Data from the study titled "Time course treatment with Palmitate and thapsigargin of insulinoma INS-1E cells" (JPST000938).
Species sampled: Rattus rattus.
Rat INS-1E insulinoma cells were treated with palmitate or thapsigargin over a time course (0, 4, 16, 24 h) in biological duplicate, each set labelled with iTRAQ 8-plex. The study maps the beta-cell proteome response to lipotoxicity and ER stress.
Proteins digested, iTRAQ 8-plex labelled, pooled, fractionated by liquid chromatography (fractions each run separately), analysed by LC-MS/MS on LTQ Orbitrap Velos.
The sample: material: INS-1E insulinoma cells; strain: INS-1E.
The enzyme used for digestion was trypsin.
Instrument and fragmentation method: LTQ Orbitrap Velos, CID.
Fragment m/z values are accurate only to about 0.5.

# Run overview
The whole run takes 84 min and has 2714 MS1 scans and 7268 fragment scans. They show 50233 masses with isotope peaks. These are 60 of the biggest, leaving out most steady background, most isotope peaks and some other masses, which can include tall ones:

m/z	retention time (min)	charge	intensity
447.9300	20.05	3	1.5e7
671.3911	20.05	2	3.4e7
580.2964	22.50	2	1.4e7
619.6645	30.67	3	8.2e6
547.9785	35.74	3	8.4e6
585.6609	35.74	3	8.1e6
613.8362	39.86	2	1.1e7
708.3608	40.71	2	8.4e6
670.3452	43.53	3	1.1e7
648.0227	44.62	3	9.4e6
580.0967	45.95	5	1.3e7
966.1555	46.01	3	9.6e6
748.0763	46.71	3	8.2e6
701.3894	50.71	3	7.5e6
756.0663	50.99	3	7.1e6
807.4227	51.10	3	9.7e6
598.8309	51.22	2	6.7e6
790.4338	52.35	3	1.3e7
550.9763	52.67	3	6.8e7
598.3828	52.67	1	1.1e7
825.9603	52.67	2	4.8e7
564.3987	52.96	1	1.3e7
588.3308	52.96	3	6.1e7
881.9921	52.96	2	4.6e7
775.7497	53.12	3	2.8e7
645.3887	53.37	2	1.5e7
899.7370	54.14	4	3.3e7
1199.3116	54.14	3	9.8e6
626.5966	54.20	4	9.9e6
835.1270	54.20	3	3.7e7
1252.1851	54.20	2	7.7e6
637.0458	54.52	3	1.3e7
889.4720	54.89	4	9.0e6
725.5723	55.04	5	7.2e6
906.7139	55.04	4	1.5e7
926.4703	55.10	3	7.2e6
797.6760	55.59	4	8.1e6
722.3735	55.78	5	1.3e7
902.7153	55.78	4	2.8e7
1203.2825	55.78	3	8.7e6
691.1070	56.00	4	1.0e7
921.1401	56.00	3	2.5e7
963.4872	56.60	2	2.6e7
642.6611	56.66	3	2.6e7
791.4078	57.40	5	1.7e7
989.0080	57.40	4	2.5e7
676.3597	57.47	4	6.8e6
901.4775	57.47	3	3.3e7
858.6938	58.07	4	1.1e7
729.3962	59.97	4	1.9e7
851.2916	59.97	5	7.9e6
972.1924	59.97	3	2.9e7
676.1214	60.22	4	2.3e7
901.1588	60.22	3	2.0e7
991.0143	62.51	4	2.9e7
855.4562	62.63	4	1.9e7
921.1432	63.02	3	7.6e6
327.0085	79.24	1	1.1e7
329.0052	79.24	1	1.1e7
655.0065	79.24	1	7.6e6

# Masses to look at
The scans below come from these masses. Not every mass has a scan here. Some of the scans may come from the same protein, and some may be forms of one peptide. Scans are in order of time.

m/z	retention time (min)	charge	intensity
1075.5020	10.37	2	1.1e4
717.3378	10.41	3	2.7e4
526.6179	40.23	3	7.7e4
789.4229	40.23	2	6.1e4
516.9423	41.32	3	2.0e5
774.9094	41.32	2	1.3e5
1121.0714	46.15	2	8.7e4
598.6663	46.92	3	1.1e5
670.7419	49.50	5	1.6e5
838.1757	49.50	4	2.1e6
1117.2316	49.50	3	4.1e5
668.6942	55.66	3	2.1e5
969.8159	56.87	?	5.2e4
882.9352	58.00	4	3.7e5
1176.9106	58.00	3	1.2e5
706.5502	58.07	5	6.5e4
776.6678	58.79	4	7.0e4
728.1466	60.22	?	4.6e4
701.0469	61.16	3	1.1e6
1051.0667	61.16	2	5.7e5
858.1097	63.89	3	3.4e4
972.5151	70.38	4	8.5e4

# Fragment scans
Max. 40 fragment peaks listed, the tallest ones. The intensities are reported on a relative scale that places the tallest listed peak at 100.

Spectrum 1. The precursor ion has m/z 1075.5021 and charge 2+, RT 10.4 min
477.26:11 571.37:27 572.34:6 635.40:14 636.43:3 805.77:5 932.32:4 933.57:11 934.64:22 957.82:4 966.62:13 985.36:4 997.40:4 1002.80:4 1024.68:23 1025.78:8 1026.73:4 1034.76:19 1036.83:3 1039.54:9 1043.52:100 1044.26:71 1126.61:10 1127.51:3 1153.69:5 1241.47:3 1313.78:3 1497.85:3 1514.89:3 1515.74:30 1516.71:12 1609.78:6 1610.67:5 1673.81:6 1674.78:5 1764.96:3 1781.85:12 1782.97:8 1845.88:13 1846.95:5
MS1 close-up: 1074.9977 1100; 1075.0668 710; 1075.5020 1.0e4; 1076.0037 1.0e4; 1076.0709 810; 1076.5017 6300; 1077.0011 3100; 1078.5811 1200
Proposed peptide: (itraq8)-GDK(itraq8)DEC(cam)SDGGM(ox)AQR, probability 90%
Fragment assignments:
m/z 477.26: b2
m/z 635.40: y6
m/z 636.43: y6 13C
m/z 997.40: y9
m/z 1024.68: b4
m/z 1025.78: b4 13C
m/z 1126.61: y10
m/z 1127.51: y10 13C
m/z 1153.69: b5
m/z 1241.47: y11
m/z 1313.78: b6
m/z 1497.85: b8-H2O
m/z 1515.74: b8
m/z 1516.71: b8 13C
m/z 1673.81: y12
m/z 1674.78: y12 13C

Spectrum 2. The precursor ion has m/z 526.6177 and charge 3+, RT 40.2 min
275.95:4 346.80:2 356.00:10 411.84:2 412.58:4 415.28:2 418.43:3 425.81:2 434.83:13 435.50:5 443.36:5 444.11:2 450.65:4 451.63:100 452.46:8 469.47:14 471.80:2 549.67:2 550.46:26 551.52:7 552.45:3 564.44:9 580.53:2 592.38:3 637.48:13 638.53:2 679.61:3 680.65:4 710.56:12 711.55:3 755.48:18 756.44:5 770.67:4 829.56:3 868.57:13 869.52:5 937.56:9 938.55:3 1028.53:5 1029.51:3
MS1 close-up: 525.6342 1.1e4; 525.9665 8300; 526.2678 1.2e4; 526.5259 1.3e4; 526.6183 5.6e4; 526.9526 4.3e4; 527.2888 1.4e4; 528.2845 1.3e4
Proposed peptide: (itraq8)-N(deam)GDYLC(cam)VK(itraq8), probability 95%
Fragment assignments:
m/z 275.95: y2²⁺
m/z 356.00: y3²⁺
m/z 412.58: y4²⁺
m/z 434.83: b5²⁺
m/z 451.63: y1
m/z 452.46: y1 13C
m/z 550.46: y2
m/z 564.44: a3 or b7²⁺
m/z 592.38: b3
m/z 710.56: y3
m/z 711.55: y3 13C
m/z 755.48: b4
m/z 756.44: b4 13C
m/z 868.57: b5
m/z 869.52: b5 13C
m/z 1028.53: b6
m/z 1029.51: b6 13C

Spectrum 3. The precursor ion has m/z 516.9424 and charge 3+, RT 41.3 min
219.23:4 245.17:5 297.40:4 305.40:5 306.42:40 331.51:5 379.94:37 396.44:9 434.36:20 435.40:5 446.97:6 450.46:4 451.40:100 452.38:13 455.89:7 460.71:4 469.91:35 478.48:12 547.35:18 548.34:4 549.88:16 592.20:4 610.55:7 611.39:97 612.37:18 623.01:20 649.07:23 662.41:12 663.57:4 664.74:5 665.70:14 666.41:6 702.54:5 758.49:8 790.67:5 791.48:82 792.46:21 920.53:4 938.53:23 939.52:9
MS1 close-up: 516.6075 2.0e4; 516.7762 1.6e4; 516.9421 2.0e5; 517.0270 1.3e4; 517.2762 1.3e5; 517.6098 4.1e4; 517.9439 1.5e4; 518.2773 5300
Proposed peptide: (itraq8)-EIDEFC(cam)K(itraq8), probability 99%
Fragment assignments:
m/z 306.42: y2²⁺
m/z 379.94: y3²⁺
m/z 396.44: b4²⁺
m/z 434.36: b1 or y1-NH3
m/z 451.40: y1
m/z 452.38: y1 13C
m/z 460.71: b5-H2O²⁺
m/z 469.91: b5²⁺
m/z 547.35: b2
m/z 548.34: b2 13C
m/z 611.39: y2
m/z 612.37: y2 13C
m/z 662.41: b3
m/z 663.57: b3 13C
m/z 758.49: y3
m/z 791.48: b4
m/z 792.46: b4 13C
m/z 920.53: b5-H2O
m/z 938.53: b5
m/z 939.52: b5 13C

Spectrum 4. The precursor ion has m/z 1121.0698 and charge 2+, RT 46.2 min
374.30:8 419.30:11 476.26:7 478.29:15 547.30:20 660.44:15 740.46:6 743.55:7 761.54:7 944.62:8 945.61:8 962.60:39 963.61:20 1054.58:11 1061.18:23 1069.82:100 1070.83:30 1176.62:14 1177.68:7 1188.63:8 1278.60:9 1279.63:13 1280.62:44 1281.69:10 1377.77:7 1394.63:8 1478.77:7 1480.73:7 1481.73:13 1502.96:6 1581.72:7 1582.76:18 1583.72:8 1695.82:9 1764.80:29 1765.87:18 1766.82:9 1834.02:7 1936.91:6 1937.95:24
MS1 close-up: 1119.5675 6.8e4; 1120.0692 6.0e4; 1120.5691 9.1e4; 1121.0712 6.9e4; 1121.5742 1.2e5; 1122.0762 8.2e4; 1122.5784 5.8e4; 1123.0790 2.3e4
Proposed peptide: unassigned

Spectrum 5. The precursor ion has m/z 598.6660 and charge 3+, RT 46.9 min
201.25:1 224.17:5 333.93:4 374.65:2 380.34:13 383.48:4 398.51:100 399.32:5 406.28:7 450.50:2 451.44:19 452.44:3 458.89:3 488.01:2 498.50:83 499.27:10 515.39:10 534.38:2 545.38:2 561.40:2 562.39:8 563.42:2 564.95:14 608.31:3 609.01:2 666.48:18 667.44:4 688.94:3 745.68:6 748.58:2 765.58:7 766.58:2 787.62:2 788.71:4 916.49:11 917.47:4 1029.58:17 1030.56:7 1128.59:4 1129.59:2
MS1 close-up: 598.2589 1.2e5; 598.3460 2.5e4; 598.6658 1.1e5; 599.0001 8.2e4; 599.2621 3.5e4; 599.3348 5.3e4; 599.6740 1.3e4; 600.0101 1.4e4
Proposed peptide: (itraq8)-FYDDAIVSQK(itraq8), probability 99%
Fragment assignments:
m/z 333.93: y3²⁺
m/z 383.48: y4²⁺
m/z 451.44: y1
m/z 458.89: b5²⁺
m/z 515.39: b6²⁺
m/z 561.40: y2-H2O
m/z 562.39: y2-NH3
m/z 563.42: y2-NH3 13C
m/z 564.95: b7²⁺
m/z 608.31: b8²⁺
m/z 666.48: y3
m/z 667.44: y3 13C
m/z 765.58: y4
m/z 766.58: y4 13C
m/z 916.49: b5
m/z 917.47: b5 13C
m/z 1029.58: b6
m/z 1030.56: b6 13C
m/z 1128.59: b7
m/z 1129.59: b7 13C

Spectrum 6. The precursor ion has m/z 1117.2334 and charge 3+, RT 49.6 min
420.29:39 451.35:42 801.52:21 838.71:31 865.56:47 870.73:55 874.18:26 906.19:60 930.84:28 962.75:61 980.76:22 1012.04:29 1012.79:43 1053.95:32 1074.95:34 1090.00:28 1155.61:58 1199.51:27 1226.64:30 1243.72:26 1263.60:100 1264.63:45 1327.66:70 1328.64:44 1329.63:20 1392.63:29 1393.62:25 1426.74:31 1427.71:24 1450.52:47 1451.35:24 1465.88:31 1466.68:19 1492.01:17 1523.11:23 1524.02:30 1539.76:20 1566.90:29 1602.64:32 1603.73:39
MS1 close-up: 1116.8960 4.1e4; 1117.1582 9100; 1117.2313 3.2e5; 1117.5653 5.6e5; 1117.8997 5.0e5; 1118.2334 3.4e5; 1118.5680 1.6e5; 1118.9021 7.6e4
Proposed peptide: (itraq8)-DGQM(ox)LPGEDEPLHALVTANTM(ox)ENVK(itraq8), probability 99%
Fragment assignments:
m/z 420.29: b1
m/z 451.35: y1
m/z 865.56: b5 or y13-H2O²⁺
m/z 870.73: b13²⁺
m/z 906.19: b14²⁺
m/z 930.84: y14²⁺
m/z 962.75: b15²⁺
m/z 1012.04: b16²⁺
m/z 1155.61: y7
m/z 1226.64: y8
m/z 1263.60: b9
m/z 1264.63: b9 13C
m/z 1327.66: y9
m/z 1328.64: y9 13C
m/z 1392.63: b10
m/z 1393.62: b10 13C
m/z 1426.74: y10
m/z 1427.71: y10 13C
m/z 1450.52: b24²⁺
m/z 1465.88: y24²⁺
m/z 1539.76: y11
m/z 1602.64: b12
m/z 1603.73: b12 13C

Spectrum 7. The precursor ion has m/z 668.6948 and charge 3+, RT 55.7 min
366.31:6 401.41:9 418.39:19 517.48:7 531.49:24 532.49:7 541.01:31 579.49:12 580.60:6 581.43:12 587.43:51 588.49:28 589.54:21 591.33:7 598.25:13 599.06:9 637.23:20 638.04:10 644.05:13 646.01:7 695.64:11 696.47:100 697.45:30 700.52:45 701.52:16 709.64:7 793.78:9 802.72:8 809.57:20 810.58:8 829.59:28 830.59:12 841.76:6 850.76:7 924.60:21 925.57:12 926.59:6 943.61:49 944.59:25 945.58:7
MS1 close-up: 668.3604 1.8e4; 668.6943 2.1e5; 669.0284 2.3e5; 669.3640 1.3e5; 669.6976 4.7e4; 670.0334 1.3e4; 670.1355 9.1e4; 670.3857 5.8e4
Proposed peptide: (itraq8)-LYDLN(deam)HNEIGELIR, probability 95%
Fragment assignments:
m/z 401.41: y3
m/z 418.39: b1
m/z 531.49: b6²⁺
m/z 541.01: y9²⁺
m/z 579.49: b7-H2O²⁺
m/z 581.43: b2
m/z 587.43: y5
m/z 598.25: y10²⁺
m/z 644.05: b8-H2O²⁺
m/z 646.01: y11-H2O²⁺
m/z 696.47: b3
m/z 697.45: b3 13C
m/z 700.52: y6
m/z 701.52: y6 13C
m/z 709.64: b9²⁺
m/z 802.72: b11²⁺
m/z 809.57: b4
m/z 810.58: b4 13C
m/z 829.59: y7
m/z 830.59: y7 13C
m/z 924.60: b5
m/z 925.57: b5 13C
m/z 943.61: y8
m/z 944.59: y8 13C

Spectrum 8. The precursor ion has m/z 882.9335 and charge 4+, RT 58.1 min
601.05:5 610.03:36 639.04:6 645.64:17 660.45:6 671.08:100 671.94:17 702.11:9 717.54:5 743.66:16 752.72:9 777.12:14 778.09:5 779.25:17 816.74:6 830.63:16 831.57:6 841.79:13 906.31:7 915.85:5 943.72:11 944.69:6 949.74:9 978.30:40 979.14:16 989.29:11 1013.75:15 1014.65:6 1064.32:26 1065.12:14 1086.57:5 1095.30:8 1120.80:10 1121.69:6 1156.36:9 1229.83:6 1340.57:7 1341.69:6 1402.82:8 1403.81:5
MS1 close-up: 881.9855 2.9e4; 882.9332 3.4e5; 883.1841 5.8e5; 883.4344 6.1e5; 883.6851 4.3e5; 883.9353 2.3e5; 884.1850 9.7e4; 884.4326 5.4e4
Proposed peptide: (itraq8)-NLQGLLQM(ox)AITAGSEEPDPPPEPM(ox)SEERR, probability 99%
Fragment assignments:
m/z 610.03: b8²⁺
m/z 645.64: b9²⁺
m/z 660.45: b3
m/z 671.08: y11²⁺
m/z 702.11: b10²⁺
m/z 717.54: b4
m/z 752.72: b11²⁺
m/z 777.12: y13²⁺
m/z 830.63: b5
m/z 831.57: b5 13C
m/z 841.79: y14²⁺
m/z 906.31: y15²⁺
m/z 943.72: b6
m/z 944.69: b6 13C
m/z 949.74: y16²⁺
m/z 978.30: y17²⁺
m/z 989.29: b16²⁺
m/z 1013.75: y18²⁺
m/z 1064.32: y19²⁺
m/z 1095.30: b18²⁺
m/z 1120.80: y20²⁺
m/z 1156.36: y21²⁺
m/z 1229.83: y22²⁺
m/z 1340.57: y11
m/z 1341.69: y11 13C
m/z 1402.82: b10
m/z 1403.81: b10 13C

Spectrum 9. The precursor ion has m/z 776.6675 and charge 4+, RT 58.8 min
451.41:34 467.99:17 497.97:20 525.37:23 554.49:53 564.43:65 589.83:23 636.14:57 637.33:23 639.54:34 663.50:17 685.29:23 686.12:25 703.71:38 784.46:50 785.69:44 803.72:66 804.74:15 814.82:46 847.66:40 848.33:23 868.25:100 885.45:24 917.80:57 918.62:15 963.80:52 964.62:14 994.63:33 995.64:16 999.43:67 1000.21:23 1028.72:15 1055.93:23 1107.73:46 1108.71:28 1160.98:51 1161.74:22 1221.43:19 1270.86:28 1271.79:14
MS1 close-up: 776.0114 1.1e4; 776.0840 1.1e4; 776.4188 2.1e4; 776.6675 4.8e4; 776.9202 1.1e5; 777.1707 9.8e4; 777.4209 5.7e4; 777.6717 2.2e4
Proposed peptide: (itraq8)-QM(ox)GFPLIYVEAEQVEDDRVLK(itraq8), probability 99%
Fragment assignments:
m/z 451.41: y1
m/z 467.99: y5²⁺
m/z 497.97: b6²⁺
m/z 525.37: y6²⁺
m/z 564.43: y2
m/z 589.83: y7²⁺
m/z 639.54: y8²⁺
m/z 663.50: y3
m/z 703.71: y9²⁺
m/z 784.46: b4
m/z 803.72: y11²⁺
m/z 868.25: y12²⁺
m/z 917.80: y13²⁺
m/z 963.80: b14²⁺
m/z 994.63: b6
m/z 995.64: b6 13C
m/z 999.43: y14²⁺
m/z 1055.93: y15²⁺
m/z 1107.73: b7
m/z 1108.71: b7 13C
m/z 1160.98: y17²⁺
m/z 1221.43: b18²⁺
m/z 1270.86: b8 or b19²⁺

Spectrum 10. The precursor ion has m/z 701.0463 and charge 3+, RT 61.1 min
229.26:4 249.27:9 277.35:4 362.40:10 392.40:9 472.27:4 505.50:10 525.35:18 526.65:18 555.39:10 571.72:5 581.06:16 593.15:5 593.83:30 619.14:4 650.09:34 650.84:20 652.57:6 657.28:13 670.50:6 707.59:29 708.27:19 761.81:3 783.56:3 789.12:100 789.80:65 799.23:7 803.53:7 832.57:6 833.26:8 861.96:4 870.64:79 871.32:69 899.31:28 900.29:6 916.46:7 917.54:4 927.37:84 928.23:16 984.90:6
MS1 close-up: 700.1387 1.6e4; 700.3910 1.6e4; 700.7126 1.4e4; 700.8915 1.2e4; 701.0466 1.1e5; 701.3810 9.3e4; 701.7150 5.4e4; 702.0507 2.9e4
Proposed peptide: (itraq8)-TVFTK(itraq8)LDYYLDD, probability 99%
Fragment assignments:
m/z 249.27: y2
m/z 362.40: y3
m/z 505.50: b2
m/z 525.35: y4
m/z 593.83: b5²⁺
m/z 650.09: b6²⁺
m/z 652.57: b3
m/z 670.50: y5-H2O
m/z 707.59: b7²⁺
m/z 789.12: b8²⁺
m/z 799.23: y10²⁺
m/z 803.53: y6
m/z 870.64: b9²⁺
m/z 916.46: y7
m/z 917.54: y7 13C
m/z 927.37: b10²⁺
m/z 984.90: b11²⁺

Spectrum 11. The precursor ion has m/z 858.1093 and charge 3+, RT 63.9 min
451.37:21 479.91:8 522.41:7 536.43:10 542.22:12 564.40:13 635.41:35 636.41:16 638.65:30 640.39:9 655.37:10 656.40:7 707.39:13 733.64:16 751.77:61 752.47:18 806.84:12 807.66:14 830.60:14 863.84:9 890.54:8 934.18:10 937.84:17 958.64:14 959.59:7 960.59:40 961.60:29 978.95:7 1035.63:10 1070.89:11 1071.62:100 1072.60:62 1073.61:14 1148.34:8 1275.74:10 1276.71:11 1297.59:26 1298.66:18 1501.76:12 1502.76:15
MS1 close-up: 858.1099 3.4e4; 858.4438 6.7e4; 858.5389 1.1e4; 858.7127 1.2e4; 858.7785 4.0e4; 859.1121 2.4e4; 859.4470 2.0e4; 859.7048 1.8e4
Proposed peptide: (itraq8)-ANC(cam)GPPGLPEPAFLPDAERFL, probability 90%
Fragment assignments:
m/z 451.37: b6²⁺
m/z 479.91: b7²⁺
m/z 536.43: b8²⁺
m/z 564.40: y4
m/z 635.41: y5
m/z 636.41: y5 13C
m/z 638.65: y11²⁺
m/z 640.39: b10-H2O²⁺
m/z 707.39: b4
m/z 733.64: b12²⁺
m/z 751.77: y13²⁺
m/z 806.84: b13²⁺
m/z 863.84: b14²⁺
m/z 958.64: b7
m/z 959.59: b7 13C
m/z 960.59: y8
m/z 961.60: y8 13C
m/z 1071.62: b8
m/z 1072.60: b8 13C
m/z 1275.74: y11
m/z 1297.59: b10
m/z 1298.66: b10 13C
m/z 1501.76: y13

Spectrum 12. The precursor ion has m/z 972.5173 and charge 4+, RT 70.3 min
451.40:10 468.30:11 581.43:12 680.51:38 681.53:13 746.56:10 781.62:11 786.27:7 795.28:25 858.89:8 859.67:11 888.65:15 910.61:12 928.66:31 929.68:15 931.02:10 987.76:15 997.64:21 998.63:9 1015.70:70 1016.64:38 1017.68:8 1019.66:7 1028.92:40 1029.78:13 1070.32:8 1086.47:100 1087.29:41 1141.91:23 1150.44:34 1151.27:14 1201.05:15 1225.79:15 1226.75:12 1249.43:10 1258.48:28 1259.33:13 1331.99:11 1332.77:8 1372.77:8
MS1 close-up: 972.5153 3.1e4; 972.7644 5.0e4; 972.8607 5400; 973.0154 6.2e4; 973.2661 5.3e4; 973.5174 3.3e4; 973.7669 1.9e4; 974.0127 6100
Proposed peptide: (itraq8)-YLVTFSPLM(ox)DTQDDPQAIIIW(diox)DILTGHK(itraq8), probability 60% or (itraq8)-YLVTFSP(ox)LMDTQDDPQAIIIW(diox)DILTGHK(itraq8), probability 5% or none of these, probability 35%
Fragment assignments for the leading candidate:
m/z 451.40: y1
m/z 468.30: b1
m/z 581.43: b2
m/z 680.51: b3
m/z 681.53: b3 13C
m/z 746.56: y4
m/z 781.62: b4
m/z 859.67: y5
m/z 910.61: b5-H2O
m/z 928.66: b5
m/z 929.68: b5 13C
m/z 997.64: b6-H2O
m/z 998.63: b6-H2O 13C
m/z 1015.70: b6
m/z 1016.64: b6 13C
m/z 1019.66: y15-H2O²⁺
m/z 1028.92: y15²⁺
m/z 1070.32: y25³⁺
m/z 1086.47: y16²⁺ or b16²⁺
m/z 1150.44: y17²⁺
m/z 1201.05: y18²⁺
m/z 1225.79: b8
m/z 1226.75: b8 13C
m/z 1249.43: y19-H2O²⁺
m/z 1258.48: y19²⁺
m/z 1331.99: y20²⁺
m/z 1372.77: b9

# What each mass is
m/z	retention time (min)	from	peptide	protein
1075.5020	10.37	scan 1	(itraq8)-GDK(itraq8)DEC(cam)SDGGM(ox)AQR	Cep170b
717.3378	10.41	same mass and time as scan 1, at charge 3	(itraq8)-GDK(itraq8)DEC(cam)SDGGM(ox)AQR	Cep170b
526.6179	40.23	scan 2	(itraq8)-N(deam)GDYLC(cam)VK(itraq8)	Eif3b
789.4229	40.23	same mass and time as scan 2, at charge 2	(itraq8)-N(deam)GDYLC(cam)VK(itraq8)	Eif3b
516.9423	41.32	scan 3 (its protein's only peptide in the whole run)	(itraq8)-EIDEFC(cam)K(itraq8)	Sord (rests on one peptide)
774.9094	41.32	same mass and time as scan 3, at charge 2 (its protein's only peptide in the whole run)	(itraq8)-EIDEFC(cam)K(itraq8)	Sord (rests on one peptide)
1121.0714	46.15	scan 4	unlabelled	-
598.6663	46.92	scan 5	(itraq8)-FYDDAIVSQK(itraq8)	Snrnp200
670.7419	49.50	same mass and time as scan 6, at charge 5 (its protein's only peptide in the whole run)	(itraq8)-DGQM(ox)LPGEDEPLHALVTANTM(ox)ENVK(itraq8)	Sf1 (rests on one peptide)
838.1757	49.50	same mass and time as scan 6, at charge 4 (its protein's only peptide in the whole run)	(itraq8)-DGQM(ox)LPGEDEPLHALVTANTM(ox)ENVK(itraq8)	Sf1 (rests on one peptide)
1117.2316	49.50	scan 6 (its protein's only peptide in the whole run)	(itraq8)-DGQM(ox)LPGEDEPLHALVTANTM(ox)ENVK(itraq8)	Sf1 (rests on one peptide)
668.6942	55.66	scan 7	(itraq8)-LYDLN(deam)HNEIGELIR	Snrnp200
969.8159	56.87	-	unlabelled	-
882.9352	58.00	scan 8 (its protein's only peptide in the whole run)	(itraq8)-NLQGLLQM(ox)AITAGSEEPDPPPEPM(ox)SEERR	Hspbp1 (rests on one peptide)
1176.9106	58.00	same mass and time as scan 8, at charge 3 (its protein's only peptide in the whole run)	(itraq8)-NLQGLLQM(ox)AITAGSEEPDPPPEPM(ox)SEERR	Hspbp1 (rests on one peptide)
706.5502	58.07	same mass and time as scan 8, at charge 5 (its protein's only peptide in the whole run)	(itraq8)-NLQGLLQM(ox)AITAGSEEPDPPPEPM(ox)SEERR	Hspbp1 (rests on one peptide)
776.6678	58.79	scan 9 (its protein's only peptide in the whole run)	(itraq8)-QM(ox)GFPLIYVEAEQVEDDRVLK(itraq8)	Npepps (rests on one peptide)
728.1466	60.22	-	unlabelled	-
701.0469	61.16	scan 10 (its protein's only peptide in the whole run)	(itraq8)-TVFTK(itraq8)LDYYLDD	Tor1a (rests on one peptide)
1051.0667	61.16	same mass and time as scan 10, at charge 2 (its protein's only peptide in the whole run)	(itraq8)-TVFTK(itraq8)LDYYLDD	Tor1a (rests on one peptide)
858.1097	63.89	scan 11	(itraq8)-ANC(cam)GPPGLPEPAFLPDAERFL	Cep170b
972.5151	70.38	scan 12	(itraq8)-YLVTFSPLM(ox)DTQDDPQAIIIW(diox)DILTGHK(itraq8) (uncertain)	Eif3b, if the peptide is right

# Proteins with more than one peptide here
- Scans 1 and 11: 2 peptides of Centrosomal protein 170B (Cep170b, D4A1G8, Rattus norvegicus). These scans cover residues 612-625 and 1554-1574 of its 1575 residues.
- Scans 5 and 7: 2 peptides of U5 small nuclear ribonucleoprotein 200 kDa helicase (Snrnp200, F1LNJ2, Rattus norvegicus). These scans cover residues 275-284 and 1153-1166 of its 2139 residues.